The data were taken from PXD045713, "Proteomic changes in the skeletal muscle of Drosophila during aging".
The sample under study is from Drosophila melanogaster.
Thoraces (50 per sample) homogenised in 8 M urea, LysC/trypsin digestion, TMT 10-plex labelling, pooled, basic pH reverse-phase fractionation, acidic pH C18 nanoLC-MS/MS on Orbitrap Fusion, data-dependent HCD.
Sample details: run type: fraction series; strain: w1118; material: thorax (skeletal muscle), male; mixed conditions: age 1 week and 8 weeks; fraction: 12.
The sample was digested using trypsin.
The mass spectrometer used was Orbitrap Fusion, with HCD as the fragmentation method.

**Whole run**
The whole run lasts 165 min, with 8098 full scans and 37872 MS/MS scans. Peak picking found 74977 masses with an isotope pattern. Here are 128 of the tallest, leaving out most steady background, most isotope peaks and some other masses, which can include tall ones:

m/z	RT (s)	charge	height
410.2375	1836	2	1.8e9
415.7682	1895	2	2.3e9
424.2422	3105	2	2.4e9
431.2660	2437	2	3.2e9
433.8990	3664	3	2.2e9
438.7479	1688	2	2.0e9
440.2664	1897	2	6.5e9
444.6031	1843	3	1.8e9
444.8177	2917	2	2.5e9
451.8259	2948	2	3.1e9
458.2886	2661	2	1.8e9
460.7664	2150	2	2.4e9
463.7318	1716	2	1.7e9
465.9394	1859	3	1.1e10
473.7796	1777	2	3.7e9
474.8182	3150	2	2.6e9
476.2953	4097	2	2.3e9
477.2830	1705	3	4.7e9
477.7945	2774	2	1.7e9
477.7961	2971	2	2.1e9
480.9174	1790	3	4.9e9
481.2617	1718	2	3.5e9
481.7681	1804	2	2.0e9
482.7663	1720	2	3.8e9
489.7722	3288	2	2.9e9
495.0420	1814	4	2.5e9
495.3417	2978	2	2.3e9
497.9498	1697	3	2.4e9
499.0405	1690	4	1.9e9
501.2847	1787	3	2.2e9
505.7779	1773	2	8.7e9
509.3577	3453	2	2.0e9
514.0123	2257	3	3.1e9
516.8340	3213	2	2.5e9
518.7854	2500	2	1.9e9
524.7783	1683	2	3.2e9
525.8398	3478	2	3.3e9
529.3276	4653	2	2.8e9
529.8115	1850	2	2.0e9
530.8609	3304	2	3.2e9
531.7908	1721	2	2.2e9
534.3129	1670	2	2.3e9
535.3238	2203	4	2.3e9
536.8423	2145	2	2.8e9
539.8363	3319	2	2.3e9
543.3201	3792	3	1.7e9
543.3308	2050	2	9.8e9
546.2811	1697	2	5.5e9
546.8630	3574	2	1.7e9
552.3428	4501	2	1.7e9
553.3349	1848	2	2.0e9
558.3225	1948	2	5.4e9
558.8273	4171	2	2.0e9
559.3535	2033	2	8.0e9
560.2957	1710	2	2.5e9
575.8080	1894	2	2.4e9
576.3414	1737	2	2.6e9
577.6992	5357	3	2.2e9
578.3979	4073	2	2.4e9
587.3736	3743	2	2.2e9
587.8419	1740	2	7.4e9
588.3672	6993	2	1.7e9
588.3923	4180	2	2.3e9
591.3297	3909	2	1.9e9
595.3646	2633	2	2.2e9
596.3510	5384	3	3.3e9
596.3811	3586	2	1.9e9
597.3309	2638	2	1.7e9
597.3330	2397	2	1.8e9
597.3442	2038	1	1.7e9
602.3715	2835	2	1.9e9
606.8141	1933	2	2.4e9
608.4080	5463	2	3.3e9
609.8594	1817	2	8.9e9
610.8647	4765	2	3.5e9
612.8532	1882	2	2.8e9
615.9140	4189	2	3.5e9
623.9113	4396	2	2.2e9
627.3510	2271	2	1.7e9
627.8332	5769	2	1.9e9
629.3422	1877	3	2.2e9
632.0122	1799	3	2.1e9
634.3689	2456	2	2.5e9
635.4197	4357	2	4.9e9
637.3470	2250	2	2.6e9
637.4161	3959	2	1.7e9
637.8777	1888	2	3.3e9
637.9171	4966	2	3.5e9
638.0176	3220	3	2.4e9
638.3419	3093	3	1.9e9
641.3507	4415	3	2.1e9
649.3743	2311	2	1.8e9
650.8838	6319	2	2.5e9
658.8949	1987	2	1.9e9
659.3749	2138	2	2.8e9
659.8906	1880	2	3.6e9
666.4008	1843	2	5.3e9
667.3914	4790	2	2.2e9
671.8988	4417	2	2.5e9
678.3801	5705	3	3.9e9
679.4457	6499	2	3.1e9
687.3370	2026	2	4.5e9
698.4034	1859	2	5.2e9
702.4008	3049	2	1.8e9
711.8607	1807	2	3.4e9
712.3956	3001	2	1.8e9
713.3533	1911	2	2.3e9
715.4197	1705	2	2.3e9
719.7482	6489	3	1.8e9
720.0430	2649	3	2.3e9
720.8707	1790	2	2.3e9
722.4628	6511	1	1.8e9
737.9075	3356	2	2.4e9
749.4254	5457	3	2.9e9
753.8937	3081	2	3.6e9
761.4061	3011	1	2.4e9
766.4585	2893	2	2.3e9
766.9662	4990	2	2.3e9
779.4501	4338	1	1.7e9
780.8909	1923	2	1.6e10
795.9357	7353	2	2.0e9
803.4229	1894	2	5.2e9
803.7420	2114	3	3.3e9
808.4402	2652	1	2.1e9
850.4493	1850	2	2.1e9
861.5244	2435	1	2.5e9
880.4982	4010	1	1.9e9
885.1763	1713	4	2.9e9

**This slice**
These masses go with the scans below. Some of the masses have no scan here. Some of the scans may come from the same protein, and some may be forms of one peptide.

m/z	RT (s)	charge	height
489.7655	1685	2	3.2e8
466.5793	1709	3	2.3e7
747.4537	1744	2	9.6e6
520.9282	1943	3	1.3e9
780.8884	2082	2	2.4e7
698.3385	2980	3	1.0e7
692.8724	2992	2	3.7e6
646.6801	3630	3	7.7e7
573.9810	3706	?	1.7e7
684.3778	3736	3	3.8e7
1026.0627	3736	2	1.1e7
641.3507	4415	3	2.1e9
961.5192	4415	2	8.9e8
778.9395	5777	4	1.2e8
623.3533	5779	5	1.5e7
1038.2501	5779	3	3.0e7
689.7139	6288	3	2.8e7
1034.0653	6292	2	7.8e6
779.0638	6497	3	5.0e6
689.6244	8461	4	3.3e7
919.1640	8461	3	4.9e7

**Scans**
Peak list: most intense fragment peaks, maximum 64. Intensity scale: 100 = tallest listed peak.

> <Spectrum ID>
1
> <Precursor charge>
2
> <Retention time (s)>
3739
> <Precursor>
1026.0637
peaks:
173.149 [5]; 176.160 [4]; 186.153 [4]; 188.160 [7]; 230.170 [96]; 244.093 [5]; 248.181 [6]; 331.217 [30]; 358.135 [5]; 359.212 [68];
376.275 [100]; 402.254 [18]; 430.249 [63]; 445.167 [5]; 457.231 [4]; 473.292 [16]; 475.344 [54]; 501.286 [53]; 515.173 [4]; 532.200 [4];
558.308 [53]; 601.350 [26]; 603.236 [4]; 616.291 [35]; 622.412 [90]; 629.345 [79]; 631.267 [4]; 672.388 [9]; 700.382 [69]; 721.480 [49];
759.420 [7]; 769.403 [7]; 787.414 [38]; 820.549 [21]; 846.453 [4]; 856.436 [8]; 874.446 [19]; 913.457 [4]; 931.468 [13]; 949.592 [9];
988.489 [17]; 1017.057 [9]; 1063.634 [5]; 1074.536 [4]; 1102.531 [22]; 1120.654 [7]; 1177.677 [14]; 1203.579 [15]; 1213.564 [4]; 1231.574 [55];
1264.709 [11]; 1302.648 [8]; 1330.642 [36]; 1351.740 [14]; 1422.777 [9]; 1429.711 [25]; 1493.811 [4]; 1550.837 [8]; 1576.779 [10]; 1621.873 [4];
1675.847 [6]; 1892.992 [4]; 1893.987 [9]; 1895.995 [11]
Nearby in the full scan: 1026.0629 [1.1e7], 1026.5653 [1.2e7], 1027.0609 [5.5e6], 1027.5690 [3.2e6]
Marked peaks: 376.275 -> y1; 230.170 -> tag ion; 622.412 -> y3; 629.345 -> b5; 700.382 -> b6; 359.212 -> b1; 430.249 -> b2; 1231.574 -> b12; 475.344 -> y2; 558.308 -> b4; 501.286 -> b3; 721.480 -> y4; 787.414 -> b7; 1330.642 -> b13; 331.217 -> a1; 601.350 -> a5; 1429.711 -> b14; 1102.531 -> b11; 820.549 -> y5; 874.446 -> b8; 402.254 -> a2; 988.489 -> b10; 473.292 -> a3; 1203.579 -> a12; 1177.677 -> y9; 1351.740 -> y11; 931.468 -> b9; 1264.709 -> y10; 1576.779 -> b15; 1422.777 -> y12; 672.388 -> a6; 949.592 -> y6; 1017.057 -> precursor-18^2; 1550.837 -> y14; 856.436 -> b8-18; 1302.648 -> a13; 1120.654 -> y8; 769.403 -> b7-18; 759.420 -> a7; 1675.847 -> b16; 358.135 -> int(GGNE); 1063.634 -> y7; 244.093 -> int(NE); 846.453 -> a8; 1621.873 -> y15; 1074.536 -> a11; 1213.564 -> b12-18; 913.457 -> b9-18; 1493.811 -> y13
Putative peptide: (+229.16)-EAAGAASSGGNEVVFVK(+229.16) [firm]

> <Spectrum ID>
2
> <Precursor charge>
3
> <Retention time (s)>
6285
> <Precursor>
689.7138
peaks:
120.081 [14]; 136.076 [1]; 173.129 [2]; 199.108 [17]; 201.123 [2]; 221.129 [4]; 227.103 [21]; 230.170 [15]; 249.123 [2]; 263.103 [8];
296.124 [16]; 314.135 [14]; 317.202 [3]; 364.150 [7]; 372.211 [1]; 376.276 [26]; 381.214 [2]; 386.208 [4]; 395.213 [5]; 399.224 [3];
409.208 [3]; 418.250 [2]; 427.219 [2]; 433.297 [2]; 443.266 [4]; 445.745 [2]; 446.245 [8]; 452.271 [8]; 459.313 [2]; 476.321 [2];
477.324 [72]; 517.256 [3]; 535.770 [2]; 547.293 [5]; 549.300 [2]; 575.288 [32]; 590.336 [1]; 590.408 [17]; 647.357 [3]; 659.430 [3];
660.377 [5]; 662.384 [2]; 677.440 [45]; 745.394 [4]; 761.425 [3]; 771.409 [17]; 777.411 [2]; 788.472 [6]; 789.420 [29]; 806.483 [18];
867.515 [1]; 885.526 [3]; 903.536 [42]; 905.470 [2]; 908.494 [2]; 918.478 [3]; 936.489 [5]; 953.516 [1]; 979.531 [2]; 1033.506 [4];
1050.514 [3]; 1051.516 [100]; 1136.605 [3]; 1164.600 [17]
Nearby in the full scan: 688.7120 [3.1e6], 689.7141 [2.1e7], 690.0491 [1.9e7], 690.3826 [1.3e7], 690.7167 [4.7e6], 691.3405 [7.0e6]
Marked peaks: 1051.516 -> b7; 477.324 -> y2; 677.440 -> y4; 903.536 -> y6; 575.288 -> b3; 789.420 -> b5; 376.276 -> y1; 227.103 -> int(PE); 806.483 -> y5; 590.408 -> y3; 771.409 -> b5-18; 1164.600 -> b8; 199.108 -> int(PE-28); 296.124 -> int(PES-18); 230.170 -> tag ion; 120.081 -> imm. F; 314.135 -> int(PES); 446.245 -> b2; 263.103 -> int(FD); 452.271 -> y6^2; 364.150 -> int(TFD); 788.472 -> y5-18; 936.489 -> b6; 547.293 -> a3; 221.129 -> int(TF-28); 443.266 -> y6-18^2; 1033.506 -> b7-18; 885.526 -> y6-18; 761.425 -> a5; 1136.605 -> a8; 317.202 -> b1; 918.478 -> b6-18; 659.430 -> y4-18; 249.123 -> int(TF); 173.129 -> int(SI-28); 908.494 -> a6; 201.123 -> int(SI); 427.219 -> int(LPES); 459.313 -> y2-18; 418.250 -> a2
Putative peptide: (+229.16)-SEELTFDLPESITK(+229.16) [firm]

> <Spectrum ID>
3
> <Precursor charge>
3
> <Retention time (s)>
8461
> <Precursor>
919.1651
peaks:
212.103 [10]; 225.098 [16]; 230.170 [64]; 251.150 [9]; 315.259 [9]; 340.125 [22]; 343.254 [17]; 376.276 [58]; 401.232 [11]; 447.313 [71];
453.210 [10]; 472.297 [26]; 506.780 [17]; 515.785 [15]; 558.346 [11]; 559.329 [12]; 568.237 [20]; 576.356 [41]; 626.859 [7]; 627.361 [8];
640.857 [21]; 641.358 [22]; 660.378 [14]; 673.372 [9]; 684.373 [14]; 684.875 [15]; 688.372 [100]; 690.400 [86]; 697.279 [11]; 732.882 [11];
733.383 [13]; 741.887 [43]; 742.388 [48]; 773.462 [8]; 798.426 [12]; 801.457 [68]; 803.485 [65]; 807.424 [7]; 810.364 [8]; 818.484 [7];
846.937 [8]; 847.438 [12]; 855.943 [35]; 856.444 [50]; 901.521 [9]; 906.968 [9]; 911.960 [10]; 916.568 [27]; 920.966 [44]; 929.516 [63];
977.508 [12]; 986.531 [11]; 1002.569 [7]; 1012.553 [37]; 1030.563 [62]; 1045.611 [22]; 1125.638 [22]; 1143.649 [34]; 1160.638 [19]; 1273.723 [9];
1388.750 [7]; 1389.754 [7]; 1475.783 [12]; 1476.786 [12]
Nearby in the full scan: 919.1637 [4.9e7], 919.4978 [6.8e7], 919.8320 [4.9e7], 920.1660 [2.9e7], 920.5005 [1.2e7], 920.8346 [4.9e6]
Marked peaks: 688.372 -> b4; 690.400 -> y4; 447.313 -> y2; 801.457 -> b5; 803.485 -> y5; 230.170 -> tag ion; 929.516 -> b6; 1030.563 -> b7; 376.276 -> y1; 856.444 -> b13^2 isotope; 742.388 -> b11^2 isotope; 741.887 -> b11^2; 576.356 -> y3; 1012.553 -> b7-18; 855.943 -> b13^2; 1143.649 -> b8; 916.568 -> y6; 472.297 -> b2; 1045.611 -> y7; 340.125 -> int(HSD); 641.358 -> b9^2 isotope; 1125.638 -> b8-18; 640.857 -> b9^2; 1160.638 -> y8; 343.254 -> b1; 225.098 -> int(HS); 684.875 -> b10^2 isotope; 660.378 -> a4; 684.373 -> b10^2; 733.383 -> b11-18^2 isotope; 559.329 -> b3; 1476.786 -> y11 isotope; 1475.783 -> y11; 847.438 -> b13-18^2 isotope; 798.426 -> b12^2; 732.882 -> b11-18^2; 558.346 -> y3-18; 453.210 -> int(LHSD); 315.259 -> a1; 901.521 -> a6; 1273.723 -> y9; 673.372 -> y4-17; 251.150 -> int(LH); 846.937 -> b13-18^2; 773.462 -> a5; 1002.569 -> a7; 1389.754 -> y10 isotope; 1388.750 -> y10
Putative peptide: (+229.16)-LESELQTLHSDLDELLNEAK(+229.16) [firm]

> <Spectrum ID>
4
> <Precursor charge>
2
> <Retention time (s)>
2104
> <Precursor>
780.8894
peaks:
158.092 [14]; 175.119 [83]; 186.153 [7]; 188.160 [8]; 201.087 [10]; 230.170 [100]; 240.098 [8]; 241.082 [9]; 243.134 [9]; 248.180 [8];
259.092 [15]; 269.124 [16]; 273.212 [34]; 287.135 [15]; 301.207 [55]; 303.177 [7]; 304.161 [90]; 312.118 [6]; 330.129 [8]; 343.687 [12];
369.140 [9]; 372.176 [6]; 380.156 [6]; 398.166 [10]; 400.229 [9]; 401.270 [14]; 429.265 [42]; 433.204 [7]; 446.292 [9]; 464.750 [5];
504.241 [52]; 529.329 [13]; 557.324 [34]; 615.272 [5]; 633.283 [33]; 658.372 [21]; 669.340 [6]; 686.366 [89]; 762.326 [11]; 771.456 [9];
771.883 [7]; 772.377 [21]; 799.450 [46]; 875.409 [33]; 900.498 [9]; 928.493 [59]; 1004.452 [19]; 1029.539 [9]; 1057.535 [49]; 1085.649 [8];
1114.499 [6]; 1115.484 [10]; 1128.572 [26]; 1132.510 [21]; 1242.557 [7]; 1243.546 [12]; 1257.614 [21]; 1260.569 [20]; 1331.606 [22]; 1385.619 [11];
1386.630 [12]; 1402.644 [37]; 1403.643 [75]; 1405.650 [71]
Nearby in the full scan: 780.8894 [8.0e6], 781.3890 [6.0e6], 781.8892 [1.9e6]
Marked peaks: 230.170 -> tag ion; 304.161 -> y2; 686.366 -> b4; 175.119 -> y1; 928.493 -> b6; 301.207 -> b1; 504.241 -> y4; 1057.535 -> b7; 799.450 -> b5; 429.265 -> b2; 273.212 -> a1; 557.324 -> b3; 633.283 -> y5; 875.409 -> y7; 1128.572 -> b8; 1257.614 -> b9; 658.372 -> a4; 1132.510 -> y9; 772.377 -> precursor-17^2; 1260.569 -> y10; 1004.452 -> y8; 259.092 -> int(EE); 287.135 -> y2-17; 401.270 -> a2; 158.092 -> y1-17; 529.329 -> a3; 1243.546 -> y10-17; 762.326 -> y6; 201.087 -> int(EA); 1115.484 -> y9-17; 900.498 -> a6; 1029.539 -> a7; 241.082 -> int(EE-18); 771.456 -> a5; 243.134 -> int(EL); 330.129 -> int(EEA); 771.883 -> precursor-18^2; 433.204 -> y3; 1242.557 -> y10-18; 372.176 -> int(ELE); 312.118 -> int(EEA-18); 669.340 -> b4-17; 1114.499 -> y9-18; 615.272 -> y5-18
Putative peptide: (+229.16)-AQQELEEAEER [firm]

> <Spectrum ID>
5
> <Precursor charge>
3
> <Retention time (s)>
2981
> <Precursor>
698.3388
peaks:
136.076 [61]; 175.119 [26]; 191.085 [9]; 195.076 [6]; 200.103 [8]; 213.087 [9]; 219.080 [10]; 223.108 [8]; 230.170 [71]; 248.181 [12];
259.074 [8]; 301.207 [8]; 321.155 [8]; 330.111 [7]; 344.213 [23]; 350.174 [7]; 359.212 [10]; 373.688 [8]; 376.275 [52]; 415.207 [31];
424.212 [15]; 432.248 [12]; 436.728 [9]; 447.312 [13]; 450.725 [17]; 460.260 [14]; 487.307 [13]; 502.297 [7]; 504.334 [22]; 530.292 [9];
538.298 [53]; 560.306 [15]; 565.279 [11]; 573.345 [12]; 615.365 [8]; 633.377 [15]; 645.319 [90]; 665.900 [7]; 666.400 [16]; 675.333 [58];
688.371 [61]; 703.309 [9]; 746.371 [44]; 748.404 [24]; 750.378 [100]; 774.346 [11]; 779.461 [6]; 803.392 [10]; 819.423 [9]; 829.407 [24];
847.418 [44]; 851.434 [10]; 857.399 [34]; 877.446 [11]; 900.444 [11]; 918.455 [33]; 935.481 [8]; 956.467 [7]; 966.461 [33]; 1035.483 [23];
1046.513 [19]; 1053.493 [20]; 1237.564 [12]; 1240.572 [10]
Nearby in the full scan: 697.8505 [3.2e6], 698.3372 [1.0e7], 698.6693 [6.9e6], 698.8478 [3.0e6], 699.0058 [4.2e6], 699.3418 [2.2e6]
Marked peaks: 230.170 -> tag ion; 688.371 -> b4; 136.076 -> imm. Y; 376.275 -> y1; 966.461 -> b6; 748.404 -> y4; 1035.483 -> b7-18; 504.334 -> y2; 1053.493 -> b7; 633.377 -> y3; 460.260 -> b2; 487.307 -> y2-17; 573.345 -> b3; 877.446 -> y5; 851.434 -> b5; 359.212 -> b1; 615.365 -> y3-18
Putative peptide: (+229.16)-ETIDYDSYEDEQK(+229.16) [firm]

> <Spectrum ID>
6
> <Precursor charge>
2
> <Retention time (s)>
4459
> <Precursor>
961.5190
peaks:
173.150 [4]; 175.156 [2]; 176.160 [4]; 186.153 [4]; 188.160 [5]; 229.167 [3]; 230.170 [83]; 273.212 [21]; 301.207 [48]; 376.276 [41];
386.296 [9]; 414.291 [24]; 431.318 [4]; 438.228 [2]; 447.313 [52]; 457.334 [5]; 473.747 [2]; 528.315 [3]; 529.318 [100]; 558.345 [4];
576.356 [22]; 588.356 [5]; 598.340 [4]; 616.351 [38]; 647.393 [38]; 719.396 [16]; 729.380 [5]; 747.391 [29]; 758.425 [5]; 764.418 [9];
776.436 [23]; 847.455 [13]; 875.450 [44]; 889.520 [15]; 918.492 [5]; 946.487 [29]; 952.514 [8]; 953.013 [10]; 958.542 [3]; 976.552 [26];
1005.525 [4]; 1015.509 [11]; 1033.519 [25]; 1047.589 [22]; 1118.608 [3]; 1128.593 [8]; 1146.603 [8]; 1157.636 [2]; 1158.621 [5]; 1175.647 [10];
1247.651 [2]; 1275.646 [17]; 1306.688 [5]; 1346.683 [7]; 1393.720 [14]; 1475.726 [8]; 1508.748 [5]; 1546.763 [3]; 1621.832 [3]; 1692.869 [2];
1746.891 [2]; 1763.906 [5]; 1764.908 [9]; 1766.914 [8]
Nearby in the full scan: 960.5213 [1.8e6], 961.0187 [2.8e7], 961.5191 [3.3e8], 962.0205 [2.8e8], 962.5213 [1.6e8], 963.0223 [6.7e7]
Marked peaks: 529.318 -> b3; 230.170 -> tag ion; 447.313 -> y2; 301.207 -> b1; 875.450 -> b6; 376.276 -> y1; 647.393 -> y4; 616.351 -> b4; 747.391 -> b5; 946.487 -> b7; 976.552 -> y7; 1033.519 -> b8; 414.291 -> b2; 776.436 -> y5; 576.356 -> y3; 1047.589 -> y8; 273.212 -> a1; 1275.646 -> b10; 719.396 -> a5; 889.520 -> y6; 1393.720 -> y11; 847.455 -> a6; 1015.509 -> b8-18; 1175.647 -> y9; 953.013 -> precursor-17^2; 386.296 -> a2; 1146.603 -> b9; 952.514 -> precursor-18^2; 1128.593 -> b9-18; 1475.726 -> b12; 1346.683 -> b11; 1508.748 -> y12; 729.380 -> b5-18; 588.356 -> a4; 1306.688 -> y10; 758.425 -> y5-18; 918.492 -> a7; 1158.621 -> y9-17; 598.340 -> b4-18; 1005.525 -> a8; 558.345 -> y3-18; 1118.608 -> a9; 1621.832 -> y13; 958.542 -> y7-18; 1546.763 -> b13; 1247.651 -> a10; 1157.636 -> y9-18
Putative peptide: (+229.16)-ALDSMQASLEAEAK(+229.16) [firm]

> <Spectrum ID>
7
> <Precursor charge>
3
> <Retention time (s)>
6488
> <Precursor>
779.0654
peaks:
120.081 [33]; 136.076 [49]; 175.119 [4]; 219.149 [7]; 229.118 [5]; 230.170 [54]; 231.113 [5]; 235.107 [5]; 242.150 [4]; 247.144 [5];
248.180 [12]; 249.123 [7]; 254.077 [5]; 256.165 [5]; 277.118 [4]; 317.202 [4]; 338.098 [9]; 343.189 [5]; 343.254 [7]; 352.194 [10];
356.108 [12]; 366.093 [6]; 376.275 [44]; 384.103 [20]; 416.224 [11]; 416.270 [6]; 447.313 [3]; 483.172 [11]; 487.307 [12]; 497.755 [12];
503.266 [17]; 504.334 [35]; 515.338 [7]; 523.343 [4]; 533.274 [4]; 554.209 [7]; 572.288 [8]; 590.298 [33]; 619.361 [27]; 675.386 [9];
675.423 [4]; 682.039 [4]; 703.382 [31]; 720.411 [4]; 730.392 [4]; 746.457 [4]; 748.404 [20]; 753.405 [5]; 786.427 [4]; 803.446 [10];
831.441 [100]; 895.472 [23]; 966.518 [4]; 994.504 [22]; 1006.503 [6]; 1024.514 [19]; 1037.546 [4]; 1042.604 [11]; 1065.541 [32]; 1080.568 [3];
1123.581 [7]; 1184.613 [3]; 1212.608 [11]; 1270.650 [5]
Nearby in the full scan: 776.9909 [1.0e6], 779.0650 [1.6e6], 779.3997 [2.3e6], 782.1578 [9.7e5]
Marked peaks: 831.441 -> b6; 230.170 -> tag ion; 136.076 -> imm. Y; 376.275 -> y1; 504.334 -> y2; 120.081 -> imm. F; 590.298 -> b4; 1065.541 -> b8; 703.382 -> b5; 619.361 -> y3; 895.472 -> y5; 994.504 -> b7; 748.404 -> y4; 1024.514 -> y6; 503.266 -> b3; 487.307 -> y2-17; 1212.608 -> b9; 803.446 -> a6; 675.386 -> a5; 572.288 -> b4-18; 1123.581 -> y7; 249.123 -> int(EF-28); 219.149 -> int(FV-28); 1006.503 -> y6-18; 229.118 -> int(VE); 1270.650 -> y8; 247.144 -> int(FV); 235.107 -> int(YA); 730.392 -> y4-18; 1037.546 -> a8; 242.150 -> int(LQ); 277.118 -> int(EF); 1184.613 -> a9
Putative peptide: (+229.16)-TGDSLQYAFVEFEDQK(+229.16) [firm]

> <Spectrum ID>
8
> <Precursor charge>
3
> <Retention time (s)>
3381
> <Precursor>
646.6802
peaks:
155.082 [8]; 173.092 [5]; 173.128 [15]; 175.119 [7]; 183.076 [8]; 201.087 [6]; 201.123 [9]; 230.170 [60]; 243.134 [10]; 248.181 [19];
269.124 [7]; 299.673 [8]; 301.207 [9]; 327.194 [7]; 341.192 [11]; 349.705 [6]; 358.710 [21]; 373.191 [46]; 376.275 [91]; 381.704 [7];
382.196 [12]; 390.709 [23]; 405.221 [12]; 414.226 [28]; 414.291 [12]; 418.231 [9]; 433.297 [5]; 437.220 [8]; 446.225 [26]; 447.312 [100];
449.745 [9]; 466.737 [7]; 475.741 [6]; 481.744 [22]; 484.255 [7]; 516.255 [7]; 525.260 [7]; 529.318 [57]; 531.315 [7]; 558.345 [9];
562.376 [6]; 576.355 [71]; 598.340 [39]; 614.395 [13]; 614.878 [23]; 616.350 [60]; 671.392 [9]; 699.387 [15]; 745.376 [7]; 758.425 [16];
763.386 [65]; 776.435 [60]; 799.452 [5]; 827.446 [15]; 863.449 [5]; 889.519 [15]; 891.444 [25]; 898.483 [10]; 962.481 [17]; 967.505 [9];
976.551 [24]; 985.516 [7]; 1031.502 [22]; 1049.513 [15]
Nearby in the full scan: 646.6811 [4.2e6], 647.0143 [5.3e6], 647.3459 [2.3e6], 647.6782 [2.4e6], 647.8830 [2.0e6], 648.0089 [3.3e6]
Against scan 6, the neutral mass is about 16.00 Da heavier. Recurring here: scan 6's b3, b4, y1, y2, y3, y5, y6 and y7. Moved by the same mass: that scan's b5 to 763.386, b6 to 891.444, b7 to 962.481, b8 to 1049.513.
Marked peaks: 447.312 -> y2; 376.275 -> y1; 576.355 -> y3; 763.386 -> b5; 230.170 -> tag ion; 776.435 -> y5; 616.350 -> b4; 529.318 -> b3; 598.340 -> b4-18; 891.444 -> b6; 976.551 -> y7; 1031.502 -> b8-18; 962.481 -> b7; 758.425 -> y5-18; 889.519 -> y6; 1049.513 -> b8; 173.128 -> int(SL-28); 699.387 -> b5-64; 827.446 -> b6-64; 414.291 -> b2; 898.483 -> b7-64; 243.134 -> int(LE); 558.345 -> y3-18; 201.123 -> int(SL); 301.207 -> b1; 183.076 -> int(EA-18); 985.516 -> b8-64; 745.376 -> b5-18; 201.087 -> int(EA); 863.449 -> a6; 173.092 -> int(EA-28)
Putative peptide: (+229.16)-ALDSM(+15.99)QASLEAEAK(+229.16) [firm]

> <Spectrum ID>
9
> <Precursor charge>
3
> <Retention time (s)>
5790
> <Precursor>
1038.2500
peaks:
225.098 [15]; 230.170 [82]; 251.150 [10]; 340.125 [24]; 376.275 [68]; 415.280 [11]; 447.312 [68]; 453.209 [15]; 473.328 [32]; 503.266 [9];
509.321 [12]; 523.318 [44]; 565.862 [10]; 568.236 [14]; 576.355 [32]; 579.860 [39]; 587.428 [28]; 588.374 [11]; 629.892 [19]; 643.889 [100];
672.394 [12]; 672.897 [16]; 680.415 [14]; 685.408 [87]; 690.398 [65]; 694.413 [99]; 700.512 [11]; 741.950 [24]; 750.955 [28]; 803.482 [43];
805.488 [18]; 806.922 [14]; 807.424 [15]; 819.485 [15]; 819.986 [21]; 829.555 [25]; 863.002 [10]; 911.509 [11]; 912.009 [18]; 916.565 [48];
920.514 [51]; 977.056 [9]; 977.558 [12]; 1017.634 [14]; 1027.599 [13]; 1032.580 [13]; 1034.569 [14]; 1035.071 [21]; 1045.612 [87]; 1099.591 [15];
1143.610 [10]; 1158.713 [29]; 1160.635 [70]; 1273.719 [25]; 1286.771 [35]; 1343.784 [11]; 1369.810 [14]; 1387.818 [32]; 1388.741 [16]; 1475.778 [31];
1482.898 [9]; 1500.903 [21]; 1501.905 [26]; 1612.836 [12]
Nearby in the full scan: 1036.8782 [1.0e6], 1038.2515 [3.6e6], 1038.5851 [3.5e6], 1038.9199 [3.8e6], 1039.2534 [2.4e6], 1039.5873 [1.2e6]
Compared with scan 3, this peptide measures about 357.25 Da heavier. Recurring here: scan 3's y3, y4, y5, y6, y8, y9, y10 and y11. Moved by the same mass: scan 3's b1 to 700.512 (b2 here), b2 to 829.555 (b3 here), b5 to 1158.713 (b6 here), b6 to 1286.771 (b7 here), b7 to 1387.818 (b8 here).
Marked peaks: 643.889 -> b7^2; 694.413 -> b8^2; 685.408 -> b8-18^2; 230.170 -> tag ion; 1160.635 -> y8; 376.275 -> y1; 447.312 -> y2; 690.398 -> y4; 920.514 -> b12^2; 916.565 -> y6; 523.318 -> b5^2; 803.482 -> y5; 579.860 -> b6^2; 1286.771 -> b7; 576.355 -> y3; 1387.818 -> b8; 1475.778 -> y11; 1158.713 -> b6; 750.955 -> b9^2; 587.428 -> b1; 1501.905 -> b9 isotope; 829.555 -> b3; 1273.719 -> y9; 340.125 -> int(HSD); 741.950 -> b9-18^2; 819.986 -> b10^2 isotope; 1500.903 -> b9; 1035.071 -> b14^2 isotope; 912.009 -> b12-17^2; 1388.741 -> y10; 453.209 -> int(LHSD); 819.485 -> b10^2; 225.098 -> int(HS); 807.424 -> y12^2 isotope; 1369.810 -> b8-18; 1034.569 -> b14^2; 806.922 -> y12^2; 1032.580 -> precursor-17^3; 977.558 -> b13^2 isotope; 1612.836 -> y12; 672.394 -> y4-18; 700.512 -> b2; 415.280 -> b3^2; 911.509 -> b12-18^2; 1143.610 -> y8-17; 863.002 -> b11^2; 251.150 -> int(LH); 1482.898 -> b9-18; 977.056 -> b13^2
Putative peptide: (+229.16)-K(+229.16)LESELQTLHSDLDELLNEAK(+229.16) [firm]

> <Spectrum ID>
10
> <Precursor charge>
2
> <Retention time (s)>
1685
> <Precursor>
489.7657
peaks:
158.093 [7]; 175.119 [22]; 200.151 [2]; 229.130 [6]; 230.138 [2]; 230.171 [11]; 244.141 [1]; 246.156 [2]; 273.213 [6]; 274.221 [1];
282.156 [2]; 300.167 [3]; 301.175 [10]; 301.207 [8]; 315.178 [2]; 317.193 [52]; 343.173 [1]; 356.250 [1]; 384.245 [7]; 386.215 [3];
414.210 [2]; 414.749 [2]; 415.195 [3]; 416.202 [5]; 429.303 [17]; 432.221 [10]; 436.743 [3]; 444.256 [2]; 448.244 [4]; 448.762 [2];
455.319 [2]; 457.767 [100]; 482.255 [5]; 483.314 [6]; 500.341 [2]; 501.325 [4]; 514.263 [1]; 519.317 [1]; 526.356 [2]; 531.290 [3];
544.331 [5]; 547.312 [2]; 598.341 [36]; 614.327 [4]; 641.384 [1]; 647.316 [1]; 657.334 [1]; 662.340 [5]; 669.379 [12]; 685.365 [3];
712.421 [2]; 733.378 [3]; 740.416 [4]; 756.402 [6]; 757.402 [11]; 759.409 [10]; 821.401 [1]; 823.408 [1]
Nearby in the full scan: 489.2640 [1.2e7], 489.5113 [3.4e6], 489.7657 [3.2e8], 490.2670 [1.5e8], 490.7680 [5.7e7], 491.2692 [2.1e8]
Marked peaks: 457.767 -> precursor-64^2; 317.193 -> y3; 598.341 -> b4-64; 175.119 -> y1; 669.379 -> b5-64; 230.171 -> tag ion; 432.221 -> y4; 301.207 -> b1; 384.245 -> b2-64; 158.093 -> y1-17; 273.213 -> a1; 229.130 -> y2-17; 483.314 -> b3-64; 662.340 -> b4; 740.416 -> b6-64; 614.327 -> y6-64; 448.244 -> b2; 531.290 -> y5; 415.195 -> y4-17; 733.378 -> b5; 300.167 -> y3-17; 246.156 -> y2; 547.312 -> b3; 414.210 -> y4-18; 514.263 -> y5-17; 519.317 -> a3
Putative peptide: (+229.16)-AM(+15.99)VDAAR [firm]

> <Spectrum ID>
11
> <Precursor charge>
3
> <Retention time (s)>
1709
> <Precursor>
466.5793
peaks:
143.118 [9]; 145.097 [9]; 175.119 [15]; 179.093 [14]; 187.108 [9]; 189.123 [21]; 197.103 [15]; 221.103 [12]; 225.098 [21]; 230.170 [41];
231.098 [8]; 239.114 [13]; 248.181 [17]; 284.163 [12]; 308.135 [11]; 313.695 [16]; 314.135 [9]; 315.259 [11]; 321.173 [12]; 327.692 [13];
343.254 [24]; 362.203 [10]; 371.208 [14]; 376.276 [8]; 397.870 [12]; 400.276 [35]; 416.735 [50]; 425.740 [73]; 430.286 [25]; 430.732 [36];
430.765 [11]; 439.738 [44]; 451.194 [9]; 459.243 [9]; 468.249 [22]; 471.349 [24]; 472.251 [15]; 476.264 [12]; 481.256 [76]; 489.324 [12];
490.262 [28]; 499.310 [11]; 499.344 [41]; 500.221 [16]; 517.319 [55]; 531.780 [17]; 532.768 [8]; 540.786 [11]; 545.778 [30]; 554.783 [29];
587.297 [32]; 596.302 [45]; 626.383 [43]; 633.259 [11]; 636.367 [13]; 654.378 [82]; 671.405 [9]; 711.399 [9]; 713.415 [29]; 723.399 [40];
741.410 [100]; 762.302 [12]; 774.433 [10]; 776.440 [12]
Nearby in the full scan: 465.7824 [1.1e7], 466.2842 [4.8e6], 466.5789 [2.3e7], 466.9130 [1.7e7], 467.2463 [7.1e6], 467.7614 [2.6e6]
Marked peaks: 741.410 -> b5; 654.378 -> b4; 481.256 -> b7-18^2; 517.319 -> b3; 596.302 -> b9-18^2; 439.738 -> b6^2; 626.383 -> a4; 230.170 -> tag ion; 723.399 -> b5-18; 430.732 -> b6-18^2; 545.778 -> b8-18^2; 713.415 -> a5; 554.783 -> b8^2; 490.262 -> b7^2; 430.286 -> b2; 343.254 -> b1; 225.098 -> int(SH); 189.123 -> y2; 197.103 -> int(SH-28); 371.208 -> b5^2; 327.692 -> b4^2; 636.367 -> b4-18; 239.114 -> int(HT); 489.324 -> a3; 221.103 -> int(HT-18); 499.310 -> b3-18; 315.259 -> a1; 362.203 -> b5-18^2; 231.098 -> int(TE)
Putative peptide: (+229.16)-LSSHSHTETAV [firm]

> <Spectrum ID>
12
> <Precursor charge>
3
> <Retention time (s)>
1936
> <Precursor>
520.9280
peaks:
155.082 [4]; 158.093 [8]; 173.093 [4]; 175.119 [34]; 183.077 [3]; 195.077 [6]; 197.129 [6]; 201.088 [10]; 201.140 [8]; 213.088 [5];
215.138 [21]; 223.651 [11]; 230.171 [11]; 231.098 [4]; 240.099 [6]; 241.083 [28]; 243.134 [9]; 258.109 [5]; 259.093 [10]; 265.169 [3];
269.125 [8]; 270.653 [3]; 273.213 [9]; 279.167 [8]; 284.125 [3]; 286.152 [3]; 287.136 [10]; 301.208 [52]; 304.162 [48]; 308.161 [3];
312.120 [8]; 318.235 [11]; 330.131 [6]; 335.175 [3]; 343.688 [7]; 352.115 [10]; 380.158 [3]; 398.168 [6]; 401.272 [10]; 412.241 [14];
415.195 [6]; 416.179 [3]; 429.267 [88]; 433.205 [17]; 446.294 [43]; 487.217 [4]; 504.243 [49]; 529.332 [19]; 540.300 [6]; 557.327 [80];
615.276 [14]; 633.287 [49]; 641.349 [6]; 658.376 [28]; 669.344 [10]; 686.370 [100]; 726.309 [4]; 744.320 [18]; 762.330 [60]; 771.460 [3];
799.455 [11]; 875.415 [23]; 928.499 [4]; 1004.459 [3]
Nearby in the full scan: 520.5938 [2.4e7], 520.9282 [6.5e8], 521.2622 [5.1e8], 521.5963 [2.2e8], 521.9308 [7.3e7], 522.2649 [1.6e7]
Same neutral mass as scan 4, in a different charge state, but 3 min earlier. Recurring here: scan 4's y1, y2, y3, y4, y5, y6, y7 and y8.
Marked peaks: 686.370 -> b4; 429.267 -> b2; 557.327 -> b3; 762.330 -> y6; 301.208 -> b1; 504.243 -> y4; 633.287 -> y5; 304.162 -> y2; 175.119 -> y1; 241.083 -> int(EE-18); 658.376 -> a4; 875.415 -> y7; 215.138 -> int(EL-28); 529.332 -> a3; 744.320 -> y6-18; 433.205 -> y3; 615.276 -> y5-18; 412.241 -> b2-17; 799.455 -> b5; 230.171 -> tag ion; 669.344 -> b4-17; 401.272 -> a2; 259.093 -> int(EE); 287.136 -> y2-17; 201.088 -> int(EA); 273.213 -> a1; 243.134 -> int(EL); 158.093 -> y1-17; 312.120 -> int(EEA-18); 330.131 -> int(EEA); 540.300 -> b3-17; 240.099 -> int(QE-18); 415.195 -> y3-18; 258.109 -> int(QE); 231.098 -> int(EE-28); 928.499 -> b6; 173.093 -> int(EA-28); 487.217 -> y4-17; 183.077 -> int(EA-18); 416.179 -> y3-17; 771.460 -> a5; 286.152 -> y2-18; 1004.459 -> y8
Putative peptide: (+229.16)-AQQELEEAEER [firm]

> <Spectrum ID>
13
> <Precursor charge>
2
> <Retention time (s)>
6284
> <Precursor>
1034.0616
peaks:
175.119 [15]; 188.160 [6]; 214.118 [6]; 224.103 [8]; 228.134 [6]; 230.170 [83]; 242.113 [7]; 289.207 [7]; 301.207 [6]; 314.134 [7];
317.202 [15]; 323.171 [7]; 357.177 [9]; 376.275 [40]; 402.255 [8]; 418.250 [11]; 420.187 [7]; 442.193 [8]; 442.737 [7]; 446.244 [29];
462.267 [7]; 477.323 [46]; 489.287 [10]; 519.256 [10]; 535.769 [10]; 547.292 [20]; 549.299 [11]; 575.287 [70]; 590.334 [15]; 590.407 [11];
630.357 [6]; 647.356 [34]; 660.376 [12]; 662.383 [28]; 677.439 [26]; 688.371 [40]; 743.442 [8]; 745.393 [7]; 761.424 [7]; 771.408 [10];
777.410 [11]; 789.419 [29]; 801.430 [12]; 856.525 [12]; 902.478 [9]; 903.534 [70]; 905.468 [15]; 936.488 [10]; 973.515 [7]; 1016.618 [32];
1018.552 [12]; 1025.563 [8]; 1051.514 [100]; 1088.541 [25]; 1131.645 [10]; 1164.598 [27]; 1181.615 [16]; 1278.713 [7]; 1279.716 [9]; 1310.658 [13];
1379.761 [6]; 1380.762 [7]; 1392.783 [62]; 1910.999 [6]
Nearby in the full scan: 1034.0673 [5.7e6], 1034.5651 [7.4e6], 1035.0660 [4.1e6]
Same neutral mass as scan 2, at another charge and at about the same time. Shared peaks include that scan's b6, b7, b8, y1, y2, y3, y4 and y6.
Marked peaks: 1051.514 -> b7; 230.170 -> tag ion; 903.534 -> y6; 575.287 -> b3; 477.323 -> y2; 688.371 -> b4; 376.275 -> y1; 1016.618 -> y7; 446.244 -> b2; 789.419 -> b5; 1164.598 -> b8; 677.439 -> y4; 547.292 -> a3; 317.202 -> b1; 660.376 -> a4; 418.250 -> a2; 590.407 -> y3; 771.408 -> b5-18; 936.488 -> b6; 1131.645 -> y8; 1279.716 -> y9 isotope; 1380.762 -> y10 isotope; 761.424 -> a5; 289.207 -> a1; 1278.713 -> y9; 314.134 -> int(PES); 1379.761 -> y10
Putative peptide: (+229.16)-SEELTFDLPESITK(+229.16) [good]

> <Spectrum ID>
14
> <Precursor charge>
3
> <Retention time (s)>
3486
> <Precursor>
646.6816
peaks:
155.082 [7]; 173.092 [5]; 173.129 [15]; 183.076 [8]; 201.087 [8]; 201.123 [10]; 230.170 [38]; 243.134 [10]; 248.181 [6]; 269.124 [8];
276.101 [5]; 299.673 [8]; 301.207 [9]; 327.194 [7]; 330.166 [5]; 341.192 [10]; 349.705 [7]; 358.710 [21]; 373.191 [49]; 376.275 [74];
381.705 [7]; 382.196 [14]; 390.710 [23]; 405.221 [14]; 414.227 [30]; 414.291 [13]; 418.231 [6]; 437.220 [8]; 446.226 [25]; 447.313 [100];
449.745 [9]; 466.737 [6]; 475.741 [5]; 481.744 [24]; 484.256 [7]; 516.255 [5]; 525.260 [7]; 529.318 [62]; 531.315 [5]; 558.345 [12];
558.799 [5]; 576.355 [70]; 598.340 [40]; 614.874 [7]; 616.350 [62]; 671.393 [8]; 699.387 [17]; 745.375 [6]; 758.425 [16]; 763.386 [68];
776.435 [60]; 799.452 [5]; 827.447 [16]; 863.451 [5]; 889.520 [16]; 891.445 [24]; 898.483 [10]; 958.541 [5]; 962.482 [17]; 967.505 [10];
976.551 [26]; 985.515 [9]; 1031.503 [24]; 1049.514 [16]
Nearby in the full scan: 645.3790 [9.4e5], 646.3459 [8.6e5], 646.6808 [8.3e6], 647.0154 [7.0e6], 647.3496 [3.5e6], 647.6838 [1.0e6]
Same precursor as scan 8, but 2 min later. Shared peaks include that scan's b7, b8, y1, y2, y3, y5, y6 and y7.
Marked peaks: 447.313 -> y2; 376.275 -> y1; 576.355 -> y3; 763.386 -> b5; 616.350 -> b4; 529.318 -> b3; 776.435 -> y5; 598.340 -> b4-18; 230.170 -> tag ion; 976.551 -> y7; 891.445 -> b6; 1031.503 -> b8-18; 962.482 -> b7; 699.387 -> b5-64; 889.520 -> y6; 827.447 -> b6-64; 758.425 -> y5-18; 1049.514 -> b8; 173.129 -> int(SL-28); 414.291 -> b2; 558.345 -> y3-18; 898.483 -> b7-64; 243.134 -> int(LE); 201.123 -> int(SL); 301.207 -> b1; 985.515 -> b8-64; 201.087 -> int(EA); 183.076 -> int(EA-18); 745.375 -> b5-18; 173.092 -> int(EA-28); 863.451 -> a6; 330.166 -> int(SLE); 276.101 -> int(M(+15.99)Q); 958.541 -> y7-18
Putative peptide: (+229.16)-ALDSM(+15.99)QASLEAEAK(+229.16) [firm]

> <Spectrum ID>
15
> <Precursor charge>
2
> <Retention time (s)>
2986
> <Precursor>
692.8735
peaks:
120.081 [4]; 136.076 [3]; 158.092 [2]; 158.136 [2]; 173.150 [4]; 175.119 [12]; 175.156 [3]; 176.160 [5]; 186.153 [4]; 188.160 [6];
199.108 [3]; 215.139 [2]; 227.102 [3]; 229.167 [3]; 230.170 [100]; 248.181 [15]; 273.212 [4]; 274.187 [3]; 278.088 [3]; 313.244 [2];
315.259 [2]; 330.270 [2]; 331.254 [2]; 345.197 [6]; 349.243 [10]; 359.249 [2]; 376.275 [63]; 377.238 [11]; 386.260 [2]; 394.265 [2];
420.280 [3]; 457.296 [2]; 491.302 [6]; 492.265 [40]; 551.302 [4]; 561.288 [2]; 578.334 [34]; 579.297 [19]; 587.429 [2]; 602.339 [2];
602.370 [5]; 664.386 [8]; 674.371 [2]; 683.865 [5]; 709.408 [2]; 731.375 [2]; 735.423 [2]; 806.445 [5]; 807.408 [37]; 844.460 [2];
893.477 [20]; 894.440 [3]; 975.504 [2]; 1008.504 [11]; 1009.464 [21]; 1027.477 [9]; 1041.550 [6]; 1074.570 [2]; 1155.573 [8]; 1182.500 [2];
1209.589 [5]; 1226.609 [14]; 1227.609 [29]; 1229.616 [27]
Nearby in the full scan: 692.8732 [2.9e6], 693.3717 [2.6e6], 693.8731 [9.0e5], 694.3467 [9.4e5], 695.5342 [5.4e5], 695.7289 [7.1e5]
Marked peaks: 230.170 -> tag ion; 376.275 -> y1; 492.265 -> b2; 807.408 -> b5; 578.334 -> y3; 1009.464 -> b7; 893.477 -> y6; 579.297 -> b3; 377.238 -> b1; 1008.504 -> y7; 349.243 -> a1; 491.302 -> y2; 683.865 -> precursor-18^2; 806.445 -> y5; 551.302 -> a3; 120.081 -> imm. F; 894.440 -> b6; 359.249 -> y1-17; 561.288 -> b3-18; 674.371 -> b4-18
Putative peptide: (+229.16)-FDSIDSDK(+229.16) [firm]

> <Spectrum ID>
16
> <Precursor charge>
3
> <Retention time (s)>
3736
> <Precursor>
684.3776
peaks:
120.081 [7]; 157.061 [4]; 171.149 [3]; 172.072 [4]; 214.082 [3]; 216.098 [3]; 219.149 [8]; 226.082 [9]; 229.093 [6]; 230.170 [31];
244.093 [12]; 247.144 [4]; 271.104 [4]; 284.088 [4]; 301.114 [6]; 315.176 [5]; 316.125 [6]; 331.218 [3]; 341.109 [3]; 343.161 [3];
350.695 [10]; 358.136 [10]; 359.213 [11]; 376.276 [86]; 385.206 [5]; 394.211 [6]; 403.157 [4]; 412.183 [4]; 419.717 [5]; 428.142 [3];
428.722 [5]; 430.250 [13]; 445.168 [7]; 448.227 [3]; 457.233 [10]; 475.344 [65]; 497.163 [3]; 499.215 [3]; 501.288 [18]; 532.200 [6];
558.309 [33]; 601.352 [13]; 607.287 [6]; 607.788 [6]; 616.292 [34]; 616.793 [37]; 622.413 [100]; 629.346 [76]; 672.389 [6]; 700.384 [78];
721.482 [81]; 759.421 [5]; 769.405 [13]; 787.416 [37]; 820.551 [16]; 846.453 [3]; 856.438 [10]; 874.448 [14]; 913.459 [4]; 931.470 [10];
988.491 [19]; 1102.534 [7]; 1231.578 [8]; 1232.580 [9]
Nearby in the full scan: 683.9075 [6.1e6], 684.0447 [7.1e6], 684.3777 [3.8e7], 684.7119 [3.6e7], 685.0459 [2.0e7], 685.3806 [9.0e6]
Same neutral mass as scan 1, in a different charge state and at about the same time. The peaks in common include that scan's b10, b11, b12, y1, y2, y3, y4 and y5.
Marked peaks: 622.413 -> y3; 376.276 -> y1; 721.482 -> y4; 700.384 -> b6; 629.346 -> b5; 475.344 -> y2; 787.416 -> b7; 558.309 -> b4; 230.170 -> tag ion; 988.491 -> b10; 501.288 -> b3; 820.551 -> y5; 874.448 -> b8; 769.405 -> b7-18; 430.250 -> b2; 601.352 -> a5; 244.093 -> int(NE); 359.213 -> b1; 358.136 -> int(GGNE); 931.470 -> b9; 856.438 -> b8-18; 1232.580 -> b12 isotope; 226.082 -> int(NE-18); 219.149 -> int(VF-28); 1231.578 -> b12; 1102.534 -> b11; 120.081 -> imm. F; 672.389 -> a6; 301.114 -> int(GNE); 316.125 -> int(SGGN); 229.093 -> int(GGN); 759.421 -> a7; 172.072 -> int(GN); 247.144 -> int(VF); 913.459 -> b9-18; 846.453 -> a8; 331.218 -> a1; 216.098 -> int(NE-28); 343.161 -> int(NEV)
Putative peptide: (+229.16)-EAAGAASSGGNEVVFVK(+229.16) [firm]

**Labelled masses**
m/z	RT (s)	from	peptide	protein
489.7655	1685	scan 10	(+229.16)-AM(+15.99)VDAAR	Mhc
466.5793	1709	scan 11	(+229.16)-LSSHSHTETAV	PMCA
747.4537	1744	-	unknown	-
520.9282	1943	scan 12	(+229.16)-AQQELEEAEER	Mhc
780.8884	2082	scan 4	(+229.16)-AQQELEEAEER	Mhc
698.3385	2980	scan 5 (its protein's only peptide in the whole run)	(+229.16)-ETIDYDSYEDEQK(+229.16)	Reticulocalbin-3 (Q7K1W8) (rests on one peptide)
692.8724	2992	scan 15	(+229.16)-FDSIDSDK(+229.16)	PMCA
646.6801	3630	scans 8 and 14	(+229.16)-ALDSM(+15.99)QASLEAEAK(+229.16)	Mhc
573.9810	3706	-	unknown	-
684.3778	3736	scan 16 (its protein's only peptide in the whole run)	(+229.16)-EAAGAASSGGNEVVFVK(+229.16)	Dph6 (rests on one peptide)
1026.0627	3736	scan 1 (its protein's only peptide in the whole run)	(+229.16)-EAAGAASSGGNEVVFVK(+229.16)	Dph6 (rests on one peptide)
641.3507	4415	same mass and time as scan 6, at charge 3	(+229.16)-ALDSMQASLEAEAK(+229.16)	Mhc
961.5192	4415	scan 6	(+229.16)-ALDSMQASLEAEAK(+229.16)	Mhc
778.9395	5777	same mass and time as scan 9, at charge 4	(+229.16)-K(+229.16)LESELQTLHSDLDELLNEAK(+229.16)	Mhc
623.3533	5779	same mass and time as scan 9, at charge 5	(+229.16)-K(+229.16)LESELQTLHSDLDELLNEAK(+229.16)	Mhc
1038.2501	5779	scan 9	(+229.16)-K(+229.16)LESELQTLHSDLDELLNEAK(+229.16)	Mhc
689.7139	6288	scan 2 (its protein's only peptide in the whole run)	(+229.16)-SEELTFDLPESITK(+229.16)	IP07052p (Q4V5K3) (rests on one peptide)
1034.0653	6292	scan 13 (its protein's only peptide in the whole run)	(+229.16)-SEELTFDLPESITK(+229.16)	IP07052p (Q4V5K3) (rests on one peptide)
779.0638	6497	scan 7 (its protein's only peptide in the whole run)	(+229.16)-TGDSLQYAFVEFEDQK(+229.16)	Ppil4 (rests on one peptide)
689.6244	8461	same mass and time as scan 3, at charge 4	(+229.16)-LESELQTLHSDLDELLNEAK(+229.16)	Mhc
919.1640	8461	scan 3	(+229.16)-LESELQTLHSDLDELLNEAK(+229.16)	Mhc

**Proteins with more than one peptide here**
- Scans 3, 4, 6, 8, 9, 10, 12 and 14: 5 peptides of Myosin heavy chain, muscle (Mhc, P05661). These scans cover residues 1592-1605, 1728-1748, 1757-1763 and 1898-1908 of its 1962 residues.
- Scans 11 and 15: 2 peptides of Calcium-transporting ATPase (PMCA, E6EK18). These scans cover residues 1084-1091 and 1200-1210 of its 1210 residues.